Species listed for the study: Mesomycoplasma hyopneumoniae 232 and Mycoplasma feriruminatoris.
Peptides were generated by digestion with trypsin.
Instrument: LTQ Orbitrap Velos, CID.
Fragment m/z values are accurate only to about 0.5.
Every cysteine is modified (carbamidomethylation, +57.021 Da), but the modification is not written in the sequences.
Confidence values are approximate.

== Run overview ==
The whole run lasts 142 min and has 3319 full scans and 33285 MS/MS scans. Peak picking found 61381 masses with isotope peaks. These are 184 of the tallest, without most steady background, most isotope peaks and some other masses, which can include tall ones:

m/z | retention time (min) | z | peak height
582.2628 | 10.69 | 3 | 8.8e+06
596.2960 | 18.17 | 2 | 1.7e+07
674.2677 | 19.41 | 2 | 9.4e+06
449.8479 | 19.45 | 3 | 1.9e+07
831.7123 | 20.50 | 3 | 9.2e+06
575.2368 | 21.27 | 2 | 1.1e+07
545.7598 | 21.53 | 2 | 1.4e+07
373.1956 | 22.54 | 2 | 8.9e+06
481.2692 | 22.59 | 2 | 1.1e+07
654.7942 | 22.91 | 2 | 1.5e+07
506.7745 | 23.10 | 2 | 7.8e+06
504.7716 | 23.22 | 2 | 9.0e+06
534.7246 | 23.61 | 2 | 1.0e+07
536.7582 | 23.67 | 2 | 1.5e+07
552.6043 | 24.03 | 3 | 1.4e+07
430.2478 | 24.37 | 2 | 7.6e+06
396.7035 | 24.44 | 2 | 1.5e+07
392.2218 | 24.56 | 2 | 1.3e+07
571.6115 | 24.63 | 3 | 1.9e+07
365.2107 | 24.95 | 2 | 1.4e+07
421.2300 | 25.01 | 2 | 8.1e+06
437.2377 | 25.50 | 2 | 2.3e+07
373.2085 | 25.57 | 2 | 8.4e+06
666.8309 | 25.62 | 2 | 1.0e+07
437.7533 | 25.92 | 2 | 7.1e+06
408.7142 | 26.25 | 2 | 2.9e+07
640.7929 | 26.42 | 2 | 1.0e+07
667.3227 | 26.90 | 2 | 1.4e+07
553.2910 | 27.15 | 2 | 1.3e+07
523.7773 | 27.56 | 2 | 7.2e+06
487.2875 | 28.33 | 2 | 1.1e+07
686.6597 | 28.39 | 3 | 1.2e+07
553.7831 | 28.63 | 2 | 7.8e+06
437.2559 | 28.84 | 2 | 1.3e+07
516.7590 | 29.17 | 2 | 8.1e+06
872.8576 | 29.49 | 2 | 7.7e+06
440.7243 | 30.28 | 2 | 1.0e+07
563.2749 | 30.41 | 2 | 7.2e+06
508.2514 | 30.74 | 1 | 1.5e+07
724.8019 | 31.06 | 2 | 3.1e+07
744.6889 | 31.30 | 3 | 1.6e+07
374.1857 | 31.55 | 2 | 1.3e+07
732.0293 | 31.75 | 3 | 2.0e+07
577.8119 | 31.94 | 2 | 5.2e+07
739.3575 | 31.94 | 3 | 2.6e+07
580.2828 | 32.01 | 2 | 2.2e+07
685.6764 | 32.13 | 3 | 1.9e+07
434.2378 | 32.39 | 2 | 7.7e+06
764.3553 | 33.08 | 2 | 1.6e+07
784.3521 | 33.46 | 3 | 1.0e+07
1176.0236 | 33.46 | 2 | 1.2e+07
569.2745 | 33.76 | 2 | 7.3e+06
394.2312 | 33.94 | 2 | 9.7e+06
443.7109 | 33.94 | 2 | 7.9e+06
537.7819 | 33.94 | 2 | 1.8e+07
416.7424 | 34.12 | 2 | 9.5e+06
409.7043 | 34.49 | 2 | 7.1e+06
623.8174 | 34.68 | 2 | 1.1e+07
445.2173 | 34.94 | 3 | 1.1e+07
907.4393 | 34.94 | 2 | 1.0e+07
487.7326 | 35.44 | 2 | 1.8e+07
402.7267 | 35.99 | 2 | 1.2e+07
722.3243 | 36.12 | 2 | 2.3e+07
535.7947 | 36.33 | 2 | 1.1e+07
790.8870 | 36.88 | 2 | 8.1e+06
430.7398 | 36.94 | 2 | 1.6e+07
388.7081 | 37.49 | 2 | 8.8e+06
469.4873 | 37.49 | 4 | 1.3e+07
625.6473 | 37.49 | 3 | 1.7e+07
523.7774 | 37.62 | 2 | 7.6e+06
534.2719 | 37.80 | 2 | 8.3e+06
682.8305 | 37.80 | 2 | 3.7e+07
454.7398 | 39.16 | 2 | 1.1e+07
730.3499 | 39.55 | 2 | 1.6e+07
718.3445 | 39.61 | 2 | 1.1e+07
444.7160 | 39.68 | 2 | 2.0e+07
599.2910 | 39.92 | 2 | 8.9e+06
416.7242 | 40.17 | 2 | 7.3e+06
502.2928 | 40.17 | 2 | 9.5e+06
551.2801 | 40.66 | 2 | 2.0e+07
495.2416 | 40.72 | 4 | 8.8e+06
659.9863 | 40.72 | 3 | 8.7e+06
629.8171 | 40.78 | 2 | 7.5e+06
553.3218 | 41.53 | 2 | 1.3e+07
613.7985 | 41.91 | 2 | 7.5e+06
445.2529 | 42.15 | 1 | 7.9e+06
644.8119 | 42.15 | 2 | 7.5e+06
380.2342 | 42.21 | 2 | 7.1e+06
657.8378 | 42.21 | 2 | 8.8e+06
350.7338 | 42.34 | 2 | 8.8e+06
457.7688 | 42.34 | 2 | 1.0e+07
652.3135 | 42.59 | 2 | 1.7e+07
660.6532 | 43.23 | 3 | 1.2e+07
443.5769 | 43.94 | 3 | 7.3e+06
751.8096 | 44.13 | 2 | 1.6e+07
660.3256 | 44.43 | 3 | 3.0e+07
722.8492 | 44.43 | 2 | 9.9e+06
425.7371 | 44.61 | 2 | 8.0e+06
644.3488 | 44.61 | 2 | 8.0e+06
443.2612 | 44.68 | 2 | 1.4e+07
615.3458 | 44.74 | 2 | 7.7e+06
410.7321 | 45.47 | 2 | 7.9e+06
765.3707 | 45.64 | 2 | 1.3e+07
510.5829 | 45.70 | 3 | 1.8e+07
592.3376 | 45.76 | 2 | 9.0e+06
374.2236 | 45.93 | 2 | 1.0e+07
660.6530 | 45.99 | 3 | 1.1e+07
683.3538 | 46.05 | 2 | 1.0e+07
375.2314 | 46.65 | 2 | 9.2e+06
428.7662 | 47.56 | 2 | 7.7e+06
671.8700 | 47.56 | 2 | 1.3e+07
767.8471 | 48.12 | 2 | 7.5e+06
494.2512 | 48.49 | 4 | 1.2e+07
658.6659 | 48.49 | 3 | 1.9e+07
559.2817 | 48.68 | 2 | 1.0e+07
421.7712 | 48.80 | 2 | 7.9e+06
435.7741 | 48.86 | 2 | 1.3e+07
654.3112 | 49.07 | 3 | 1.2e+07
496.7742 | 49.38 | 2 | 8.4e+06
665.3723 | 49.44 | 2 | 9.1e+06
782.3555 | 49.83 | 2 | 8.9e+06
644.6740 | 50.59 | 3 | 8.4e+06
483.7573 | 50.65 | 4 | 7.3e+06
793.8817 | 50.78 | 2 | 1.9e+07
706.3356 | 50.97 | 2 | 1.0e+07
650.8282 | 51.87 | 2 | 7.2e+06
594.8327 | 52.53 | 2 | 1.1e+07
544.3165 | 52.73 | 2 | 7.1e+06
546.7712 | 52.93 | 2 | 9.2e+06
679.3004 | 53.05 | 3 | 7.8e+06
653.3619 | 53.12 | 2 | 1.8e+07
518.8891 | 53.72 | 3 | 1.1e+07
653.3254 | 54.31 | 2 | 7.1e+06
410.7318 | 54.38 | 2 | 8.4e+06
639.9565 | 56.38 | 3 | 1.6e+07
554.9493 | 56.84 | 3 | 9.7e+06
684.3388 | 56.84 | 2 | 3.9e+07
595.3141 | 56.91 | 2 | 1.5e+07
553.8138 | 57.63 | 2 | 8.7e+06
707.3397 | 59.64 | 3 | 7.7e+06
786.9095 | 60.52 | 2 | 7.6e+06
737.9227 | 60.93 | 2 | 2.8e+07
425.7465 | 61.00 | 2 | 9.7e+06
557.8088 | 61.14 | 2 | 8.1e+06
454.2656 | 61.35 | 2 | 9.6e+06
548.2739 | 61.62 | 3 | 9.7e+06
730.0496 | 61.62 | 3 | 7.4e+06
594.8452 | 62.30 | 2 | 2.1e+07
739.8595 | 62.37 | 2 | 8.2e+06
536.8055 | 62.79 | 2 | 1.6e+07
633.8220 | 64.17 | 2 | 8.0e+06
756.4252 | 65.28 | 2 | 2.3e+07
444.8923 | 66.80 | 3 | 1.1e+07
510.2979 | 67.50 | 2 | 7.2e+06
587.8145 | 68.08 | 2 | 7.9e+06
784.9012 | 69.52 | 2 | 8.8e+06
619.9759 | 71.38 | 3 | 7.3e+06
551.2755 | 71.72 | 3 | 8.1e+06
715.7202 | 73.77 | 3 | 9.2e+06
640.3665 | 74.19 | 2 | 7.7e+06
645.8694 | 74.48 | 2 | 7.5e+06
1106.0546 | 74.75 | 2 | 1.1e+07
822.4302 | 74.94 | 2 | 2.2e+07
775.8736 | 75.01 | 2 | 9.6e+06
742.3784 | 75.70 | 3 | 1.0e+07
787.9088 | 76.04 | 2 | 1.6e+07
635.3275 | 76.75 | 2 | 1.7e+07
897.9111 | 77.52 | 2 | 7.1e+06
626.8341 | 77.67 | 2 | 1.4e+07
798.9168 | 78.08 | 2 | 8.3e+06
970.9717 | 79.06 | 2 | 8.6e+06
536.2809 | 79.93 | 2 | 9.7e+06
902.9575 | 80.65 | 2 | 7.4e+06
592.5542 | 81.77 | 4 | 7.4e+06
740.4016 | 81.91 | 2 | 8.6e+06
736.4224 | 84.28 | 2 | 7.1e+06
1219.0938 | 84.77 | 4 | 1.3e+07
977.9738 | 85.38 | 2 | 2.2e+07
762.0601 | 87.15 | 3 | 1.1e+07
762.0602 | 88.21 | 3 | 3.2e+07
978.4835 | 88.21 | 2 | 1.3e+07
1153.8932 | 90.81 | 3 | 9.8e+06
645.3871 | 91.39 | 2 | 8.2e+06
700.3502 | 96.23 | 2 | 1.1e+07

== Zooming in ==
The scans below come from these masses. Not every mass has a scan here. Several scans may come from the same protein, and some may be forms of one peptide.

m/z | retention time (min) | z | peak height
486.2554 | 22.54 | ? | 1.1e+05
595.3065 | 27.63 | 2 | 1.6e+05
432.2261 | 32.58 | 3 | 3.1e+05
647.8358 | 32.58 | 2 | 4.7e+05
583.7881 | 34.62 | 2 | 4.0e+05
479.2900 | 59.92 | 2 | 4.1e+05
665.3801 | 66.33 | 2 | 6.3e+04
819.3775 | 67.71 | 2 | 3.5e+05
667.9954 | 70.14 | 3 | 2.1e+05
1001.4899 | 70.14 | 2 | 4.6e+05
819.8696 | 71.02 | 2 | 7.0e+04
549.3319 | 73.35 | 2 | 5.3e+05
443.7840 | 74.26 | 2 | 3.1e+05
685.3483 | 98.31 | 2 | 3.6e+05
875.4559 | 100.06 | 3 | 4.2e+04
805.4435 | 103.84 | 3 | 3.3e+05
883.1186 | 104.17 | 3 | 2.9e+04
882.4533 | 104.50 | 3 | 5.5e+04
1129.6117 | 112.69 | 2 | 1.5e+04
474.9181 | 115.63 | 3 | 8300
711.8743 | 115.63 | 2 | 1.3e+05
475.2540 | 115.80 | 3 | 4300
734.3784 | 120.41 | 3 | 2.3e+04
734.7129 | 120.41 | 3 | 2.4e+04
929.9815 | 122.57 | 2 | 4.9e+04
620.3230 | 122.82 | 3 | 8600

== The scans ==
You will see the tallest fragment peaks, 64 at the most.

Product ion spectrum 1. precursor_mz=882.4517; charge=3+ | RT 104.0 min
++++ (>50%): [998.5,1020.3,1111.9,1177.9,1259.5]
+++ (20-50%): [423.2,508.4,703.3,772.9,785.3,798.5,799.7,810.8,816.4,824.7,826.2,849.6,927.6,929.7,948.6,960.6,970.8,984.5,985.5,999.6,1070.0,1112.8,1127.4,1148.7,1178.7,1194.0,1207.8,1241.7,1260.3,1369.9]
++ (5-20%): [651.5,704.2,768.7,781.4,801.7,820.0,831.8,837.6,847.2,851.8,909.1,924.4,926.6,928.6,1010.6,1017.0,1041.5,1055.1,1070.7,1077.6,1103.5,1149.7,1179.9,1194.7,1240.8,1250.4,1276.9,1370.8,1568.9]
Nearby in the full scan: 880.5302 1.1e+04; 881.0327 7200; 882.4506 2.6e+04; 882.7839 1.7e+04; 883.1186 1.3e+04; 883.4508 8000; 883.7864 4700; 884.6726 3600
Identified fragments: [(423.2, "y3"), (651.5, "y5"), (798.5, "y6"), (927.6, "y7"), (998.5, "y8"), (1111.9, "y9"), (1240.8, "y10"), (1369.9, "y11"), (1568.9, "y13"), (785.3, "y13^2+"), (984.5, "y17^2+"), (1020.3, "y18^2+"), (1070.0, "y19^2+"), (1127.4, "y20^2+"), (1177.9, "y21^2+"), (1259.5, "y22^2+"), (508.4, "b4"), (948.6, "b9"), (1077.6, "b10"), (1148.7, "b11"), (1276.9, "b12"), (703.3, "b13^2+"), (824.7, "b15^2+"), (1194.0, "b21^2+"), (849.6, "b8 or y14^2+"), (1250.4, "b22^2+ or y22-H2O^2+"), (928.6, "y7 iso1"), (999.6, "y8 iso1"), (1112.8, "y9 iso1"), (1149.7, "b11 iso1"), (1370.8, "y11 iso1")]
Candidates, best first:
1. KYTDVAGNVEAKEEIAEFIDYLK - 99%

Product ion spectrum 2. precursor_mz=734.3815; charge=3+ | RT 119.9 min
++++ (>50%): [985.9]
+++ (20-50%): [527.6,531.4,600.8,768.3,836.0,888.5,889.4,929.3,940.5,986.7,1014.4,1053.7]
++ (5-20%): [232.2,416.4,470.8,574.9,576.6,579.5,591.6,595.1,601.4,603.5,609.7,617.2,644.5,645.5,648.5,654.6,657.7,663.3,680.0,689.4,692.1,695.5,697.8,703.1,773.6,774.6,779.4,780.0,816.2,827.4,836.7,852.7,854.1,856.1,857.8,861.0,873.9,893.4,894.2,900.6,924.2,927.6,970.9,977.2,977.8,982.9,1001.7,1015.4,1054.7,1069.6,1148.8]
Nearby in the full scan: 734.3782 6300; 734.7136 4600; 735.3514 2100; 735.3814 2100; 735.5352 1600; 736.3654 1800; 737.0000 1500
Identified fragments: [(232.2, "y2"), (416.4, "y4"), (531.4, "y5"), (644.5, "y6"), (773.6, "y7"), (888.5, "y8"), (1001.7, "y9"), (1148.8, "y10"), (574.9, "y10^2+"), (827.4, "b8"), (940.5, "b9"), (470.8, "b9^2+"), (1053.7, "b10"), (527.6, "b10^2+"), (600.8, "b11^2+"), (657.7, "b12^2+"), (779.4, "b14^2+"), (836.0, "b15^2+"), (929.3, "b17^2+"), (985.9, "b18^2+"), (1014.4, "b19^2+"), (648.5, "b12-H2O^2+"), (889.4, "y8 iso1"), (1054.7, "b10 iso1")]
Candidates, best first:
1. DARNDSPAIIFIDELDAIGR - 99%

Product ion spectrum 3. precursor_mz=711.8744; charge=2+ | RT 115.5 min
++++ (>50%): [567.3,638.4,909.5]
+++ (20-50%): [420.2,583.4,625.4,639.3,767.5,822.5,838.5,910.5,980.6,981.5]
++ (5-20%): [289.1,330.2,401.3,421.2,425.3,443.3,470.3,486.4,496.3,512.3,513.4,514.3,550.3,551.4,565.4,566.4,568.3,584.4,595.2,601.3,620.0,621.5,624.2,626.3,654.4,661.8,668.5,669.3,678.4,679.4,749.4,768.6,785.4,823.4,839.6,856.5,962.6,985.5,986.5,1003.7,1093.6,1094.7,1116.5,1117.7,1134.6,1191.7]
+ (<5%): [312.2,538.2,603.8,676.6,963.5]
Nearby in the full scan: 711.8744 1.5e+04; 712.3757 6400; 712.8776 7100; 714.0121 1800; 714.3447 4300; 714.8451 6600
Identified fragments: [(289.1, "y3"), (420.2, "y4"), (567.3, "y5"), (638.4, "y6"), (822.5, "y8"), (909.5, "y9"), (980.6, "y10"), (1093.6, "y11"), (603.8, "y12^2+"), (668.5, "y13^2+"), (330.2, "b3"), (443.3, "b4"), (514.3, "b5"), (601.3, "b6"), (785.4, "b8"), (856.5, "b9"), (1003.7, "b10"), (1134.6, "b11"), (1191.7, "b12"), (550.3, "y5-NH3"), (962.6, "y10-H2O"), (312.2, "b3-H2O"), (425.3, "b4-H2O"), (496.3, "b5-H2O"), (583.4, "b6-H2O"), (767.5, "b8-H2O"), (838.5, "b9-H2O"), (985.5, "b10-H2O"), (486.4, "a5"), (421.2, "y4 iso1"), (568.3, "y5 iso1"), (639.3, "y6 iso1"), (768.6, "b8-H2O iso1"), (823.4, "y8 iso1"), (839.6, "b9-H2O iso1"), (910.5, "y9 iso1"), (981.5, "y10 iso1"), (986.5, "b10-H2O iso1"), (1094.7, "y11 iso1")]
Candidates, best first:
1. SELLASIAAFMGGR - 99%

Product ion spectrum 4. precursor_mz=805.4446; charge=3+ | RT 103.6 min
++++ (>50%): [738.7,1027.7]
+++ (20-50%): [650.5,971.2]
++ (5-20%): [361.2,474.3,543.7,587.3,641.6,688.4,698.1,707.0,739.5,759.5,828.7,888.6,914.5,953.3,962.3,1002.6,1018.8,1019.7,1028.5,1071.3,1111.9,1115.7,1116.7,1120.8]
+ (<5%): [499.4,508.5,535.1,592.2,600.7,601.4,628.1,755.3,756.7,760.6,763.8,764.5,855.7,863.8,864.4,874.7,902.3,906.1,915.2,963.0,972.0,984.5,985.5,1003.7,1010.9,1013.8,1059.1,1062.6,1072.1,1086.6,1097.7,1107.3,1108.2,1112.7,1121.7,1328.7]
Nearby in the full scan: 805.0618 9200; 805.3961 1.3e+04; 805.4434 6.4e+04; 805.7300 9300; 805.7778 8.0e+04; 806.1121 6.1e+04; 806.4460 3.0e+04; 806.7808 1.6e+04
Identified fragments: [(361.2, "y3"), (474.3, "y4"), (587.3, "y5"), (688.4, "y6"), (759.5, "y7"), (888.6, "y8"), (1002.6, "y9"), (1115.7, "y10"), (1328.7, "y12"), (1086.6, "b11"), (543.7, "b11^2+"), (600.7, "b12^2+"), (650.5, "b13^2+"), (707.0, "b14^2+"), (828.7, "b16^2+"), (914.5, "b18^2+"), (971.2, "b19^2+"), (1027.7, "b20^2+"), (1071.3, "b21^2+"), (1097.7, "y10-H2O"), (641.6, "b13-H2O^2+"), (962.3, "b19-H2O^2+"), (1018.8, "b20-H2O^2+"), (1111.9, "b22-H2O^2+"), (1120.8, "b22^2+ or y22-H2O^2+"), (760.6, "y7 iso1"), (1003.7, "y9 iso1"), (1116.7, "y10 iso1")]
Candidates, best first:
1. RTPGFSGAQLANVINEATLLSVR - 99%

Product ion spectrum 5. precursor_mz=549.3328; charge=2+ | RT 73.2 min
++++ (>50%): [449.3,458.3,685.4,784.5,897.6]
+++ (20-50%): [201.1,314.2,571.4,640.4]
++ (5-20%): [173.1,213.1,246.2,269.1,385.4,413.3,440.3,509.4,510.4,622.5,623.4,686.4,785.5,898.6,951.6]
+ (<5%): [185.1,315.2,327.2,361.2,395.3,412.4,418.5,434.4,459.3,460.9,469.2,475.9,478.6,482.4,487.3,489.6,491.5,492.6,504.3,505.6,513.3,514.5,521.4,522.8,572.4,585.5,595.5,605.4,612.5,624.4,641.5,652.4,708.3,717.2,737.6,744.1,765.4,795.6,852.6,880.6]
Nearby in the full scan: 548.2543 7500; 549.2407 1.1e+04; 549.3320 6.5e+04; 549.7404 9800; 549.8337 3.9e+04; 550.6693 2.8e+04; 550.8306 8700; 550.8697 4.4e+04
Identified fragments: [(246.2, "y2"), (361.2, "y3"), (458.3, "y4"), (571.4, "y5"), (685.4, "y6"), (784.5, "y7"), (897.6, "y8"), (449.3, "y8^2+"), (201.1, "b2"), (314.2, "b3"), (413.3, "b4"), (640.4, "b6"), (852.6, "b8"), (951.6, "b9"), (395.3, "b4-H2O"), (509.4, "b5-H2O"), (622.5, "b6-H2O"), (173.1, "a2"), (385.4, "a4"), (612.5, "a6"), (459.3, "y4 iso1"), (572.4, "y5 iso1"), (641.5, "b6 iso1"), (686.4, "y6 iso1"), (785.5, "y7 iso1"), (898.6, "y8 iso1")]
Candidates, best first:
1. SIIVNLPDVK - 99%

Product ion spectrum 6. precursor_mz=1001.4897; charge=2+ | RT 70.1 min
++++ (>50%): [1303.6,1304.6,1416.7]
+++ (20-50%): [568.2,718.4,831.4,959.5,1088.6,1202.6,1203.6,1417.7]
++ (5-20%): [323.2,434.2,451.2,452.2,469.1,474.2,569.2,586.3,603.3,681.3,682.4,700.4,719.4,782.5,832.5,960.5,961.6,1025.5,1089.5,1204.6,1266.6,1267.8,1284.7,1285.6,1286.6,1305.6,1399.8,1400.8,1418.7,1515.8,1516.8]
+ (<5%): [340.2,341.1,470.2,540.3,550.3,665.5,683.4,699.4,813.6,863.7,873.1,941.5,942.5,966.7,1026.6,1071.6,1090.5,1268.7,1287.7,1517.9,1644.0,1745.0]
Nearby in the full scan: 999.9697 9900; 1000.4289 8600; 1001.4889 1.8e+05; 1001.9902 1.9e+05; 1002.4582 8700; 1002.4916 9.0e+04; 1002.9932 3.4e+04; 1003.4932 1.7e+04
Identified fragments: [(474.2, "y4"), (603.3, "y5"), (718.4, "y6"), (831.4, "y7"), (959.5, "y8"), (1088.6, "y9"), (1202.6, "y10"), (1303.6, "y11"), (1416.7, "y12"), (1515.8, "y13"), (1644.0, "y14"), (1745.0, "y15"), (873.1, "y15^2+"), (586.3, "b5"), (699.4, "b6"), (1284.7, "b11"), (1399.8, "b12"), (700.4, "y6-H2O"), (941.5, "y8-H2O"), (1071.6, "y9-NH3"), (1285.6, "y11-H2O"), (1286.6, "y11-NH3"), (341.1, "b3-H2O"), (469.1, "b4-H2O"), (568.2, "b5-H2O"), (681.3, "b6-H2O"), (782.5, "b7-H2O"), (1025.5, "b9-H2O"), (1266.6, "b11-H2O"), (719.4, "y6 iso1"), (832.5, "y7 iso1"), (960.5, "y8 iso1"), (1089.5, "y9 iso1"), (1203.6, "y10 iso1"), (1267.8, "b11-H2O iso1"), (1287.7, "y11-NH3 iso1"), (1304.6, "y11 iso1"), (1400.8, "b12 iso1"), (1417.7, "y12 iso1"), (1516.8, "y13 iso1")]
Candidates, best first:
1. EQTQVITNEQIDEAIDR - 99%

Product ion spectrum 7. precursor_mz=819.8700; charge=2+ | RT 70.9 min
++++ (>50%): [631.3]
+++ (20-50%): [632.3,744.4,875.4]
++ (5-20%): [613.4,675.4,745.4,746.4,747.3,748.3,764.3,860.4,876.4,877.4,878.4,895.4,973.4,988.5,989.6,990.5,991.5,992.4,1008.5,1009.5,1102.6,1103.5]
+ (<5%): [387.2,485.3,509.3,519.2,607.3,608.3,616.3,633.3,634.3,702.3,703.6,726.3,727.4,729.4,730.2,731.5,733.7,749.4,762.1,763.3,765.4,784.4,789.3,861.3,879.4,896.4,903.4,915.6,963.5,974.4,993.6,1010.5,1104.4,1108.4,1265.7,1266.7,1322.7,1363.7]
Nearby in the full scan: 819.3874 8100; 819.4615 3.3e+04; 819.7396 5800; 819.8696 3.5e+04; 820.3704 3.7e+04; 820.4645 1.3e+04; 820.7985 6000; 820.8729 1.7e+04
Identified fragments: [(631.3, "y5"), (744.4, "y6"), (875.4, "y7"), (988.5, "y8"), (1102.6, "y9"), (1265.7, "y10"), (1322.7, "y11"), (764.3, "b8"), (895.4, "b9"), (1008.5, "b10"), (1363.7, "b13"), (387.2, "y3-H2O"), (613.4, "y5-H2O"), (727.4, "y6-NH3"), (519.2, "b6-H2O"), (747.3, "b8-NH3"), (878.4, "b9-NH3"), (990.5, "b10-H2O"), (632.3, "y5 iso1"), (745.4, "y6 iso1"), (748.3, "b8-NH3 iso1"), (765.4, "b8 iso1"), (876.4, "y7 iso1"), (879.4, "b9-NH3 iso1"), (896.4, "b9 iso1"), (989.6, "y8 iso1"), (1009.5, "b10 iso1"), (1103.5, "y9 iso1")]
Candidates, best first:
1. GN(deam)SGGYNLMLPEEEK - 95%

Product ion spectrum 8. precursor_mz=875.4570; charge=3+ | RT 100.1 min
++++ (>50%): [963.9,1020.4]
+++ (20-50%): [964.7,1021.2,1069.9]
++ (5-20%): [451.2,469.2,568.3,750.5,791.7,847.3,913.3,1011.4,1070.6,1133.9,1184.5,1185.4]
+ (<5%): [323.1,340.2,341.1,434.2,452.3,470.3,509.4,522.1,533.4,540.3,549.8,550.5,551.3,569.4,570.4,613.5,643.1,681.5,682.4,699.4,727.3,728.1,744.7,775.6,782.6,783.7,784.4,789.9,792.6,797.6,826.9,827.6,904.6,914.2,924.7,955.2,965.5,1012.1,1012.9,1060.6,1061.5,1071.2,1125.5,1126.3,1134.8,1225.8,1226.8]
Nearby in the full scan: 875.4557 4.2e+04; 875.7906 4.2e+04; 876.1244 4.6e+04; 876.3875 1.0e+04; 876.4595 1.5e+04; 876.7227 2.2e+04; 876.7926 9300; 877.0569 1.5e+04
Identified fragments: [(797.6, "y8"), (913.3, "y17^2+"), (963.9, "y18^2+"), (1020.4, "y19^2+"), (1069.9, "y20^2+"), (1133.9, "y21^2+"), (1184.5, "y22^2+"), (341.1, "b3-H2O"), (469.2, "b4-H2O"), (568.3, "b5-H2O"), (470.3, "b4-H2O iso1"), (569.4, "b5-H2O iso1")]
Candidates, best first:
1. EQTQVITNEQIDEAIDRVIGGPAK - 90%

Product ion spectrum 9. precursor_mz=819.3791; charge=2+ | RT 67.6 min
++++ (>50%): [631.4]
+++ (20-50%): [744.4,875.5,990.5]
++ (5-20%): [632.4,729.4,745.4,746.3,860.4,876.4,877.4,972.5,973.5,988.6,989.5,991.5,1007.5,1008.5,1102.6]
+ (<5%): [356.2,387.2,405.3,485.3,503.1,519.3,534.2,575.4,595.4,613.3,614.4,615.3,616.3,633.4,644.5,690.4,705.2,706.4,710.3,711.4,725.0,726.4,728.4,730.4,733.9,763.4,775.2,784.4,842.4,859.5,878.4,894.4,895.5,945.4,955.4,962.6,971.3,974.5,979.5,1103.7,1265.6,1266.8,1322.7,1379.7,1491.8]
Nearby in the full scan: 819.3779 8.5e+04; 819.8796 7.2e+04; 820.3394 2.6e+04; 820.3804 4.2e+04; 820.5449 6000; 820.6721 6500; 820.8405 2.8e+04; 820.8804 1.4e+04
Against scan 7, the neutral mass is about 0.98 Da lighter. Shared peaks include scan 7's y5, y6, y7, y8, y9, y10 and y11.
Identified fragments: [(405.3, "y3"), (631.4, "y5"), (744.4, "y6"), (875.5, "y7"), (988.6, "y8"), (1102.6, "y9"), (1265.6, "y10"), (1322.7, "y11"), (1379.7, "y12"), (733.9, "y13^2+"), (763.4, "b8"), (894.4, "b9"), (1007.5, "b10"), (613.3, "y5-H2O"), (726.4, "y6-H2O"), (725.0, "y13-H2O^2+"), (356.2, "b5-NH3"), (746.3, "b8-NH3"), (877.4, "b9-NH3"), (989.5, "b10-H2O"), (990.5, "b10-NH3"), (979.5, "a10"), (632.4, "y5 iso1"), (878.4, "b9-NH3 iso1"), (895.5, "b9 iso1"), (991.5, "b10-NH3 iso1"), (1008.5, "b10 iso1"), (1103.7, "y9 iso1"), (1266.8, "y10 iso1")]
Candidates, best first:
1. GNSGGYNLMLPEEEK - 99%

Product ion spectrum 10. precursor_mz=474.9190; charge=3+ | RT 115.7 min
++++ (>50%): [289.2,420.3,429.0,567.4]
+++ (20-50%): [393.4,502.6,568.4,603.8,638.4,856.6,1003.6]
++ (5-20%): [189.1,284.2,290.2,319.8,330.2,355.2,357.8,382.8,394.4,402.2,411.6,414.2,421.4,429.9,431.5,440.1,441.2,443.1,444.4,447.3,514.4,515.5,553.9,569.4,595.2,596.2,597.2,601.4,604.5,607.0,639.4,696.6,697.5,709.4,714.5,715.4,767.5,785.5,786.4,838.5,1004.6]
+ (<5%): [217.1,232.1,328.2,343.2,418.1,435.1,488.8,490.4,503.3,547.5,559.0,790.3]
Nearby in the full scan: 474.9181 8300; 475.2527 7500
The same neutral mass as scan 3, in a different charge state and at about the same time. Recurring here: scan 3's b8, b9, b10, y3, y4, y5, y6 and y12^2+.
Identified fragments: [(232.1, "y2"), (289.2, "y3"), (420.3, "y4"), (567.4, "y5"), (284.2, "y5^2+"), (638.4, "y6"), (319.8, "y6^2+"), (709.4, "y7"), (355.2, "y7^2+"), (547.5, "y11^2+"), (603.8, "y12^2+"), (217.1, "b2"), (330.2, "b3"), (514.4, "b5"), (601.4, "b6"), (714.5, "b7"), (357.8, "b7^2+"), (785.5, "b8"), (393.4, "b8^2+"), (856.6, "b9"), (429.0, "b9^2+"), (1003.6, "b10"), (502.6, "b10^2+"), (767.5, "b8-H2O"), (838.5, "b9-H2O"), (559.0, "b11-H2O^2+"), (189.1, "a2"), (421.4, "y4 iso1"), (568.4, "y5 iso1"), (639.4, "y6 iso1"), (715.4, "b7 iso1"), (786.4, "b8 iso1"), (1004.6, "b10 iso1")]
Candidates, best first:
1. SELLASIAAFMGGR - 99%

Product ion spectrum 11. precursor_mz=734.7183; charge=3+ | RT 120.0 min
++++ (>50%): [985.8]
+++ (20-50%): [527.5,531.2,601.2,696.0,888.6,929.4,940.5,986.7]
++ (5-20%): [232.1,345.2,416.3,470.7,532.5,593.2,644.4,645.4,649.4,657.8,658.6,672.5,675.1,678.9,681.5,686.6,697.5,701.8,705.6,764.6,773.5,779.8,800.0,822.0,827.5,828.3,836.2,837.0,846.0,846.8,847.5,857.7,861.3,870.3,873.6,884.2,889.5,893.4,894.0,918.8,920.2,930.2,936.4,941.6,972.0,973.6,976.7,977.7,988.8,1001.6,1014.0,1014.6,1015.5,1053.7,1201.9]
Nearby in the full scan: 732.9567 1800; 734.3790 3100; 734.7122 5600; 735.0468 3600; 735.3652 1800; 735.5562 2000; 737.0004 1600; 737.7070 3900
Identified fragments: [(232.1, "y2"), (345.2, "y3"), (416.3, "y4"), (531.2, "y5"), (644.4, "y6"), (773.5, "y7"), (888.6, "y8"), (1001.6, "y9"), (827.5, "b8"), (940.5, "b9"), (1053.7, "b10"), (527.5, "b10^2+"), (601.2, "b11^2+"), (657.8, "b12^2+"), (779.8, "b14^2+"), (836.2, "b15^2+"), (929.4, "b17^2+"), (985.8, "b18^2+"), (920.2, "b17-H2O^2+"), (976.7, "b18-H2O^2+"), (645.4, "y6 iso1"), (889.5, "y8 iso1"), (941.6, "b9 iso1")]
Candidates, best first:
1. DARNDSPAIIFIDELDAIGR at M+1 - 65%
2. DARN(deam)DSPAIIFIDELDAIGR - 20%
Either deamidation, or the instrument picked a heavier isotope.

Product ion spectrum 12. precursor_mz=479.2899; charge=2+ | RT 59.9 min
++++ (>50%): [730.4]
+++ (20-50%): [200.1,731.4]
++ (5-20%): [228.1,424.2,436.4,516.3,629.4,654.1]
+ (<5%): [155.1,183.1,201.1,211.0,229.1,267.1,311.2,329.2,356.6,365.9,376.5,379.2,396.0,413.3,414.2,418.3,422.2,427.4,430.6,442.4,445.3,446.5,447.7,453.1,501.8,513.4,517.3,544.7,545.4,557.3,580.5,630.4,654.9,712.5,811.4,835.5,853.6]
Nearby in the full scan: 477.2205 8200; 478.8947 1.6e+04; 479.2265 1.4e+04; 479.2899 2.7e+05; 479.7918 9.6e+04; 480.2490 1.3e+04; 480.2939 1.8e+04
Identified fragments: [(445.3, "y4"), (516.3, "y5"), (629.4, "y6"), (730.4, "y7"), (422.2, "y8^2+"), (228.1, "b2"), (329.2, "b3"), (442.4, "b4"), (424.2, "b4-H2O"), (200.1, "a2 or y2-H2O"), (446.5, "y4 iso1"), (517.3, "y5 iso1"), (630.4, "y6 iso1"), (731.4, "y7 iso1")]
Candidates, best first:
1. NITLANIAK - 99%

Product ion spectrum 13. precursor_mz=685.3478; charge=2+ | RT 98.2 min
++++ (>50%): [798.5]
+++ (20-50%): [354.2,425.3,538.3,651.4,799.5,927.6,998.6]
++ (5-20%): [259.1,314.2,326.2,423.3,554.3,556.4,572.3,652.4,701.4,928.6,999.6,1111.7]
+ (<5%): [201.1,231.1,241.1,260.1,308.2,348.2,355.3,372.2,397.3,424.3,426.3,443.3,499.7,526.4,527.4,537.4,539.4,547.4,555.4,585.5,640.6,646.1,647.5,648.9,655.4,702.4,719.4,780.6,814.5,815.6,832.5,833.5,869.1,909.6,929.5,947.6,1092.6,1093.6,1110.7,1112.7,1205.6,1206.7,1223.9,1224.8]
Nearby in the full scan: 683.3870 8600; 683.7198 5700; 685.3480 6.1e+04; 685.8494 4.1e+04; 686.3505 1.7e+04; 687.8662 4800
Against scan 1, the neutral mass is about 1275.65 Da lighter. Recurring here: that scan's y3, y5, y6, y7, y8 and y9.
Identified fragments: [(423.3, "y3"), (538.3, "y4"), (651.4, "y5"), (326.2, "y5^2+"), (798.5, "y6"), (927.6, "y7"), (998.6, "y8"), (1111.7, "y9"), (556.4, "y9^2+"), (259.1, "b2"), (372.2, "b3"), (572.3, "b5"), (719.4, "b6"), (832.5, "b7"), (909.6, "y7-H2O"), (241.1, "b2-H2O"), (354.2, "b3-H2O"), (425.3, "b4-H2O"), (554.3, "b5-H2O"), (701.4, "b6-H2O"), (814.5, "b7-H2O"), (1092.6, "b9-H2O"), (1205.6, "b10-H2O"), (355.3, "b3-H2O iso1"), (424.3, "y3 iso1"), (539.4, "y4 iso1"), (555.4, "b5-H2O iso1"), (652.4, "y5 iso1"), (799.5, "y6 iso1"), (815.6, "b7-H2O iso1"), (833.5, "b7 iso1"), (928.6, "y7 iso1"), (999.6, "y8 iso1"), (1112.7, "y9 iso1"), (1206.7, "b10-H2O iso1")]
Candidates, best first:
1. EEIAEFIDYLK - 99%

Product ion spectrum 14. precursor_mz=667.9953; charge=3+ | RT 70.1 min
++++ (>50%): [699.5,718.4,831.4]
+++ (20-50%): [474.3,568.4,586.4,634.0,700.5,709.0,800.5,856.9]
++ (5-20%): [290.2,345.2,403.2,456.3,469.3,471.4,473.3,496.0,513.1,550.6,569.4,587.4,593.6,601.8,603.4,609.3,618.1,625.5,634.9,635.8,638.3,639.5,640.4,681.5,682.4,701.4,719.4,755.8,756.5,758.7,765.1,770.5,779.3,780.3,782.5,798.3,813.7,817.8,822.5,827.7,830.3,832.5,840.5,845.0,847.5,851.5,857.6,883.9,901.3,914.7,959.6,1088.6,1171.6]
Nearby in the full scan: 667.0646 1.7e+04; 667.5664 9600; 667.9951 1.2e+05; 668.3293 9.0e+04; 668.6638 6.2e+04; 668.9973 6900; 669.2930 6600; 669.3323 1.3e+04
Same neutral mass as scan 6, at another charge and at about the same time. Shared peaks include that scan's b6, y4, y5, y6, y7, y8 and y9.
Identified fragments: [(290.2, "y2"), (403.2, "y3"), (474.3, "y4"), (603.4, "y5"), (718.4, "y6"), (831.4, "y7"), (959.6, "y8"), (1088.6, "y9"), (601.8, "y10^2+"), (709.0, "y12^2+"), (758.7, "y13^2+"), (822.5, "y14^2+"), (699.5, "b6"), (1171.6, "b10"), (765.1, "b13^2+"), (856.9, "b15^2+"), (456.3, "y4-H2O"), (471.4, "y8-H2O^2+"), (469.3, "b4-H2O"), (568.4, "b5-H2O"), (681.5, "b6-H2O"), (782.5, "b7-H2O"), (634.0, "b11-H2O^2+"), (586.4, "b10^2+ or b5"), (800.5, "b14^2+ or b7"), (569.4, "b5-H2O iso1"), (719.4, "y6 iso1"), (832.5, "y7 iso1")]
Candidates, best first:
1. EQTQVITNEQIDEAIDR - 99%

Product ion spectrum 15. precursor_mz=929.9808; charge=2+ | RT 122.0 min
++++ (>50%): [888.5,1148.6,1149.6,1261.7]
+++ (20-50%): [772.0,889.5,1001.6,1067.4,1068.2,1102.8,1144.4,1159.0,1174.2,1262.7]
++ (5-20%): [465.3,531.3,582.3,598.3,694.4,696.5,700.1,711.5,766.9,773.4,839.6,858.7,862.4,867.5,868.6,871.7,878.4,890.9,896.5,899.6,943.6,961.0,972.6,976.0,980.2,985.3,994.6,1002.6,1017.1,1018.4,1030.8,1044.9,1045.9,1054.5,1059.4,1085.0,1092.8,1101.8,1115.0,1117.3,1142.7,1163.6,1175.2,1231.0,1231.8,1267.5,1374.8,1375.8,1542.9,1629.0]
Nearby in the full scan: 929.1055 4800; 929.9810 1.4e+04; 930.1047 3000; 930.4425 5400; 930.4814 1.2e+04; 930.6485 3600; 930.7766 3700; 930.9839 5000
Relative to scan 2, the neutral mass is about 342.18 Da lighter. Recurring here: that scan's y5, y7, y8, y9 and y10. Moved by the same mass: scan 2's b9 to 598.3 (b6 here), b10 to 711.5 (b7 here).
Identified fragments: [(531.3, "y5"), (773.4, "y7"), (888.5, "y8"), (1001.6, "y9"), (1148.6, "y10"), (1261.7, "y11"), (1374.8, "y12"), (1542.9, "y14"), (772.0, "y14^2+"), (598.3, "b6"), (711.5, "b7"), (694.4, "b7-NH3"), (943.6, "a9"), (889.5, "y8 iso1"), (1002.6, "y9 iso1"), (1149.6, "y10 iso1"), (1262.7, "y11 iso1"), (1375.8, "y12 iso1")]
Candidates, best first:
1. NDSPAIIFIDELDAIGR - 99%

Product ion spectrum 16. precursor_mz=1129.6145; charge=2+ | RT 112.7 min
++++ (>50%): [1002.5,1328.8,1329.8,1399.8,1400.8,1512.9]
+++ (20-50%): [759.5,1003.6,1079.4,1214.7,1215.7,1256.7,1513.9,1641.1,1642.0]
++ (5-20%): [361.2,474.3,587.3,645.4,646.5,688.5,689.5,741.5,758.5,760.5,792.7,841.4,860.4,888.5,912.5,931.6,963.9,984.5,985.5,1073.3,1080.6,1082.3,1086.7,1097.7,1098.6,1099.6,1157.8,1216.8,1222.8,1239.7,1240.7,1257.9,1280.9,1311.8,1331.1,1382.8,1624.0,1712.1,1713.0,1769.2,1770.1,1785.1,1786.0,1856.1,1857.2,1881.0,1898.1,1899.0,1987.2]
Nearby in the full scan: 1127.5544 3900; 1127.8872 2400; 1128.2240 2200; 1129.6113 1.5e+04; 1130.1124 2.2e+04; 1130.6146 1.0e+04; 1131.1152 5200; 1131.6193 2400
Relative to scan 4, this peptide measures about 156.10 Da lighter. The peaks in common include scan 4's y3, y4, y5, y6, y7, y8, y9 and y12.
Identified fragments: [(361.2, "y3"), (474.3, "y4"), (587.3, "y5"), (688.5, "y6"), (759.5, "y7"), (888.5, "y8"), (1002.5, "y9"), (1214.7, "y11"), (1328.8, "y12"), (1399.8, "y13"), (1512.9, "y14"), (1641.1, "y15"), (1712.1, "y16"), (1769.2, "y17"), (1856.1, "y18"), (1256.7, "b13"), (1785.1, "b18"), (1898.1, "b19"), (741.5, "y7-H2O"), (984.5, "y9-H2O"), (1097.7, "y10-H2O"), (1311.8, "y12-NH3"), (1382.8, "y13-NH3"), (841.4, "b9-H2O"), (912.5, "b10-H2O"), (1239.7, "b13-NH3"), (1881.0, "b19-NH3"), (760.5, "y7 iso1"), (1003.6, "y9 iso1"), (1215.7, "y11 iso1"), (1240.7, "b13-NH3 iso1"), (1257.9, "b13 iso1"), (1329.8, "y12 iso1"), (1400.8, "y13 iso1"), (1513.9, "y14 iso1"), (1770.1, "y17 iso1"), (1786.0, "b18 iso1"), (1857.2, "y18 iso1")]
Candidates, best first:
1. TPGFSGAQLANVINEATLLSVR - 99%

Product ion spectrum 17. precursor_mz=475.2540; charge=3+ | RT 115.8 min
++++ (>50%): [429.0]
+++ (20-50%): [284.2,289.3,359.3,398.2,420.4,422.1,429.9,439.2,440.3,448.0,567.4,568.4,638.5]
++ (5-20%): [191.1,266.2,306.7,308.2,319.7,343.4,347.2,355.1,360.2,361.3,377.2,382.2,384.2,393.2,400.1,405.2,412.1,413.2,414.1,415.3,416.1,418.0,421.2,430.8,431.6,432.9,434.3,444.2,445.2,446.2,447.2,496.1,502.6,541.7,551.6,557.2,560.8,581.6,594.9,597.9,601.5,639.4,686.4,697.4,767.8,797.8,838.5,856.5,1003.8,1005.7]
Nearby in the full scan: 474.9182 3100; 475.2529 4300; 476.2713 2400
Identified fragments: [(289.3, "y3"), (420.4, "y4"), (567.4, "y5"), (638.5, "y6"), (412.1, "y8^2+"), (601.5, "b6"), (856.5, "b9"), (429.0, "b9^2+"), (502.6, "b10^2+"), (421.2, "y4 iso1"), (639.4, "y6 iso1")]
Candidates, best first:
1. SELLASIAAFMGGR at M+1 - 90%

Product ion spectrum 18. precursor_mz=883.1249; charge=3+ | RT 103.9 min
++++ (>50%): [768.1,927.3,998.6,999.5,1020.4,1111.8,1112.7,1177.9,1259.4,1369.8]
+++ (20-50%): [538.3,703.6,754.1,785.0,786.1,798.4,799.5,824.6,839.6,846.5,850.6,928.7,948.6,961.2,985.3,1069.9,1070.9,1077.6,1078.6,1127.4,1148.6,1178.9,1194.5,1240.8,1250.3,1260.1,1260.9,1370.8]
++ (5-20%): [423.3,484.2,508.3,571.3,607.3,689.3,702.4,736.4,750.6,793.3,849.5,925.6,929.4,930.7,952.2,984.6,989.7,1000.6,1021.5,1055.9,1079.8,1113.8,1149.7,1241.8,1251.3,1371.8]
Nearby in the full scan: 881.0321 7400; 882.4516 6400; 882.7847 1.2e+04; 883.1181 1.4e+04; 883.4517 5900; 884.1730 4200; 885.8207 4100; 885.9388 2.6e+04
Identified fragments: [(423.3, "y3"), (538.3, "y4"), (798.4, "y6"), (927.3, "y7"), (998.6, "y8"), (1111.8, "y9"), (1240.8, "y10"), (1369.8, "y11"), (785.0, "y13^2+"), (984.6, "y17^2+"), (1020.4, "y18^2+"), (1069.9, "y19^2+"), (1127.4, "y20^2+"), (1177.9, "y21^2+"), (1259.4, "y22^2+"), (508.3, "b4"), (607.3, "b5"), (948.6, "b9"), (1077.6, "b10"), (1148.6, "b11"), (703.6, "b13^2+"), (768.1, "b14^2+"), (824.6, "b15^2+"), (849.5, "b8 or y14^2+"), (1250.3, "b22^2+ or y22-H2O^2+"), (1078.6, "b10 iso1"), (1149.7, "b11 iso1"), (1241.8, "y10 iso1"), (1370.8, "y11 iso1")]
Candidates, best first:
1. KYTDVAGNVEAKEEIAEFIDYLK at M+2 - 75%
2. KYTDVAGN(deam)VEAKEEIAEFIDYLK at M+1 - 25%
Either deamidation, or the instrument picked a heavier isotope.

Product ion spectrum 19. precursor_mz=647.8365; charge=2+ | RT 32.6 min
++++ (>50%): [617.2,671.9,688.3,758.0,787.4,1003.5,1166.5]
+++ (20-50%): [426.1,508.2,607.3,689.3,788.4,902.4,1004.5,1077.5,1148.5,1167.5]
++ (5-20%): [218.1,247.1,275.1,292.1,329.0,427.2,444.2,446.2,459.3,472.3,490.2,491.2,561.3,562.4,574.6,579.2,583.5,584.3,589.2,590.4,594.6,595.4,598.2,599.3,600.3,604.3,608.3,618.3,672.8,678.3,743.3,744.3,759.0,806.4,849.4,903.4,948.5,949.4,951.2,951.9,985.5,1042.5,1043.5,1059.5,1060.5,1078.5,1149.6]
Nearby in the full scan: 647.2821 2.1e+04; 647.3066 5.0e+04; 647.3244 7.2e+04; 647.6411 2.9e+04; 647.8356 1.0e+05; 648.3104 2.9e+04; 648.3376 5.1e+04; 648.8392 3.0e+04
Relative to scan 1, the neutral mass is about 1350.67 Da lighter. Recurring here: scan 1's b4, b9, b10 and b11. Moved by the same mass, divided by the ion's charge: that scan's y13 to 218.1 (y2 here), y22^2+ to 584.3 (y11^2+ here).
Identified fragments: [(218.1, "y2"), (446.2, "y4"), (617.2, "y6"), (688.3, "y7"), (787.4, "y8"), (902.4, "y9"), (1003.5, "y10"), (1166.5, "y11"), (584.3, "y11^2+"), (292.1, "b2"), (508.2, "b4"), (607.3, "b5"), (678.3, "b6"), (849.4, "b8"), (948.5, "b9"), (1077.5, "b10"), (1148.5, "b11"), (985.5, "y10-H2O"), (275.1, "b2-NH3"), (490.2, "b4-H2O"), (491.2, "b4-NH3"), (589.2, "b5-H2O"), (1059.5, "b10-H2O"), (1060.5, "b10-NH3"), (579.2, "a5"), (608.3, "b5 iso1"), (618.3, "y6 iso1"), (689.3, "y7 iso1"), (788.4, "y8 iso1"), (903.4, "y9 iso1"), (949.4, "b9 iso1"), (1004.5, "y10 iso1"), (1078.5, "b10 iso1"), (1149.6, "b11 iso1"), (1167.5, "y11 iso1")]
Candidates, best first:
1. KYTDVAGNVEAK - 99%

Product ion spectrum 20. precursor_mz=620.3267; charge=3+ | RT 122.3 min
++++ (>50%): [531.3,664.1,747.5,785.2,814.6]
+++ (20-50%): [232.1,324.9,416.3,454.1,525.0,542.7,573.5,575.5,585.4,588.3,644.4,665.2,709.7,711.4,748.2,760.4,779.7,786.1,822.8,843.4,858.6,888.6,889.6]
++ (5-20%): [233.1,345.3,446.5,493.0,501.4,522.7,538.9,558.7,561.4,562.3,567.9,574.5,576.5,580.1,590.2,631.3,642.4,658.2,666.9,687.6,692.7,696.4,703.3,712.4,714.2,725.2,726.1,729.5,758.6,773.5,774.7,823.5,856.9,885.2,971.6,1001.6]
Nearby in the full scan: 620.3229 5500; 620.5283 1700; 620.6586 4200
The same neutral mass as scan 15, in a different charge state and at about the same time. The peaks in common include scan 15's b7, y5, y7, y8 and y9.
Identified fragments: [(232.1, "y2"), (345.3, "y3"), (416.3, "y4"), (531.3, "y5"), (644.4, "y6"), (773.5, "y7"), (888.6, "y8"), (1001.6, "y9"), (501.4, "y9^2+"), (711.4, "b7"), (971.6, "b9"), (814.6, "b15^2+"), (712.4, "b7 iso1")]
Candidates, best first:
1. NDSPAIIFIDELDAIGR - 90%

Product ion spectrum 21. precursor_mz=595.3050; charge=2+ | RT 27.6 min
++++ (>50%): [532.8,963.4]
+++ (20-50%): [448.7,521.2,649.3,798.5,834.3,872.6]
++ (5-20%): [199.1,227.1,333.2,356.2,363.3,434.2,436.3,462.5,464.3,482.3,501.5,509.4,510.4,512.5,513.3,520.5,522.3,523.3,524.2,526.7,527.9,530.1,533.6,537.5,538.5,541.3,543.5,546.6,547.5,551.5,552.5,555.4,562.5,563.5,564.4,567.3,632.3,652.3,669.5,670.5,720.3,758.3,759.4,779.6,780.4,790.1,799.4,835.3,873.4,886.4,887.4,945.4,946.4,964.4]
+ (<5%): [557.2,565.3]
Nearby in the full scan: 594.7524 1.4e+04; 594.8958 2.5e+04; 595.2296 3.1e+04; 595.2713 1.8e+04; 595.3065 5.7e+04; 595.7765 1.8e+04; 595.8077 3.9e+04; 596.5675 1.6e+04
Identified fragments: [(363.3, "y3"), (434.2, "y4"), (521.2, "y5"), (649.3, "y6"), (720.3, "y7"), (834.3, "y8"), (963.4, "y9"), (482.3, "y9^2+"), (227.1, "b2"), (356.2, "b3"), (541.3, "b5"), (632.3, "y6-NH3"), (945.4, "y9-H2O"), (946.4, "y9-NH3"), (523.3, "b5-H2O"), (524.2, "b5-NH3"), (652.3, "b6-NH3"), (199.1, "a2"), (522.3, "y5 iso1"), (835.3, "y8 iso1"), (964.4, "y9 iso1")]
Candidates, best first:
1. LIENAQSATDK - 99%

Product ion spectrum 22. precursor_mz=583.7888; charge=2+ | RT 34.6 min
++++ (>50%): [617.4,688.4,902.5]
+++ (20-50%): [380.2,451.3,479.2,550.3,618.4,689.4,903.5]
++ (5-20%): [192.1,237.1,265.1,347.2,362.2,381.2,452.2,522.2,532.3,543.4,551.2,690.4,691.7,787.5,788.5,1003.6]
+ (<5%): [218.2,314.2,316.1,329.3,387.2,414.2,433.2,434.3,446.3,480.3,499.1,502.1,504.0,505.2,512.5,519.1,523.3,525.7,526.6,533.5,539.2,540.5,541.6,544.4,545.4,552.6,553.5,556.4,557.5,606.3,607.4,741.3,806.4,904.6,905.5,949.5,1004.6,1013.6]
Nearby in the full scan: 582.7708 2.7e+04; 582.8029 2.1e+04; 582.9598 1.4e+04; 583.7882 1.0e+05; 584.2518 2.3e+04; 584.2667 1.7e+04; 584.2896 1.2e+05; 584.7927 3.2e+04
Against scan 19, this peptide measures about 128.10 Da lighter. Recurring here: that scan's y2, y4, y6, y7, y8 and y9. Moved by the same mass: that scan's b4 to 380.2 (b3 here), b5 to 479.2 (b4 here), b6 to 550.3 (b5 here), b10 to 949.5 (b9 here).
Identified fragments: [(218.2, "y2"), (347.2, "y3"), (446.3, "y4"), (617.4, "y6"), (688.4, "y7"), (787.5, "y8"), (902.5, "y9"), (265.1, "b2"), (380.2, "b3"), (479.2, "b4"), (550.3, "b5"), (949.5, "b9"), (329.3, "y3-H2O"), (543.4, "y5-NH3"), (362.2, "b3-H2O"), (532.3, "b5-H2O"), (237.1, "a2"), (451.3, "a4"), (381.2, "b3 iso1"), (480.3, "b4 iso1"), (533.5, "b5-H2O iso1"), (551.2, "b5 iso1"), (618.4, "y6 iso1"), (689.4, "y7 iso1"), (788.5, "y8 iso1"), (903.5, "y9 iso1")]
Candidates, best first:
1. YTDVAGNVEAK - 99%

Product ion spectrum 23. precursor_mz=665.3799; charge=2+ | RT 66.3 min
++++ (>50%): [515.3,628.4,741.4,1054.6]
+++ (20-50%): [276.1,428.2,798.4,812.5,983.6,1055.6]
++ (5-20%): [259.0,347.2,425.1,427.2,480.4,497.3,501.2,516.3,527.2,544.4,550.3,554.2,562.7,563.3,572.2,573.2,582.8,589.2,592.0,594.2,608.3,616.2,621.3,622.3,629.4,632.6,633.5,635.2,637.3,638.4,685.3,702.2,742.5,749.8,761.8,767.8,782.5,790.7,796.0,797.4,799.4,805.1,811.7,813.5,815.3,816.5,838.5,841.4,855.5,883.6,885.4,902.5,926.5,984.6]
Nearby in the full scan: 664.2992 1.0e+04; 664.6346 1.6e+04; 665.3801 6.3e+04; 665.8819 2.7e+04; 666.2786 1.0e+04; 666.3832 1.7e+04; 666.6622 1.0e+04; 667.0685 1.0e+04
Identified fragments: [(428.2, "y4"), (515.3, "y5"), (628.4, "y6"), (741.4, "y7"), (812.5, "y8"), (926.5, "y9"), (983.6, "y10"), (1054.6, "y11"), (592.0, "y12^2+"), (276.1, "b2"), (347.2, "b3"), (589.2, "b6"), (702.2, "b7"), (815.3, "b8"), (902.5, "b9"), (497.3, "y5-H2O"), (259.0, "b2-NH3"), (501.2, "b5-NH3"), (572.2, "b6-NH3"), (685.3, "b7-NH3"), (797.4, "b8-H2O"), (798.4, "b8-NH3"), (885.4, "b9-NH3"), (516.3, "y5 iso1"), (629.4, "y6 iso1"), (742.5, "y7 iso1"), (813.5, "y8 iso1"), (816.5, "b8 iso1"), (984.6, "y10 iso1"), (1055.6, "y11 iso1")]
Candidates, best first:
1. FQAGNALISPAIK - 99%

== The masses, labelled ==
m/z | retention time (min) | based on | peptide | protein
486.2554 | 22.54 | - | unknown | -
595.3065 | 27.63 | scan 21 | LIENAQSATDK | ftsH
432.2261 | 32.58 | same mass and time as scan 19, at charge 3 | KYTDVAGNVEAK | ftsH
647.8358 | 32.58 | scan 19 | KYTDVAGNVEAK | ftsH
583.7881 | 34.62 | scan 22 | YTDVAGNVEAK | ftsH
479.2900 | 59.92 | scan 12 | NITLANIAK | ftsH
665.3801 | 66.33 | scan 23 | FQAGNALISPAIK | ftsH
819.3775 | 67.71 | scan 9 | GNSGGYNLMLPEEEK | ftsH
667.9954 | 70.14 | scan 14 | EQTQVITNEQIDEAIDR | ftsH
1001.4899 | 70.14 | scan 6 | EQTQVITNEQIDEAIDR | ftsH
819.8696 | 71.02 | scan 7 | GN(deam)SGGYNLMLPEEEK | ftsH
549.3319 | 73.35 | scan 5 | SIIVNLPDVK | ftsH
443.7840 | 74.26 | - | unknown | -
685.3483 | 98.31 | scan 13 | EEIAEFIDYLK | ftsH
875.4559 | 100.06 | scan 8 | EQTQVITNEQIDEAIDRVIGGPAK | ftsH
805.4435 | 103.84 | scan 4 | RTPGFSGAQLANVINEATLLSVR | ftsH
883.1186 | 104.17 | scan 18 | KYTDVAGNVEAKEEIAEFIDYLK at M+2 (uncertain) | ftsH
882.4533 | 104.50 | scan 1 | KYTDVAGNVEAKEEIAEFIDYLK | ftsH
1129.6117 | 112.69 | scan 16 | TPGFSGAQLANVINEATLLSVR | ftsH
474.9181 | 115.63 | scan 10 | SELLASIAAFMGGR | ftsH
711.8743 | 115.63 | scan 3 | SELLASIAAFMGGR | ftsH
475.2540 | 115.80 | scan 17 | SELLASIAAFMGGR at M+1 | ftsH
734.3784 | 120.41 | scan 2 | DARNDSPAIIFIDELDAIGR | ftsH
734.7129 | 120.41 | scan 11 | DARNDSPAIIFIDELDAIGR at M+1 (uncertain) | ftsH
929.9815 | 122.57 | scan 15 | NDSPAIIFIDELDAIGR | ftsH
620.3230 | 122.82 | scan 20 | NDSPAIIFIDELDAIGR | ftsH

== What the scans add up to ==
- Scans 1, 2, 3, 4, 5, 6, 7, 8, 9, 10, 11, 12, 13, 14, 15, 16, 17, 18, 19, 20, 21, 22 and 23: 16 peptides of ATP-dependent zinc metalloprotease FtsH (ftsH, Q601M7, Mesomycoplasma hyopneumoniae). These scans cover residues 48-58, 98-110, 227-249, 316-335, 393-402, 420-475, 517-531 and 537-550 of its 715 residues.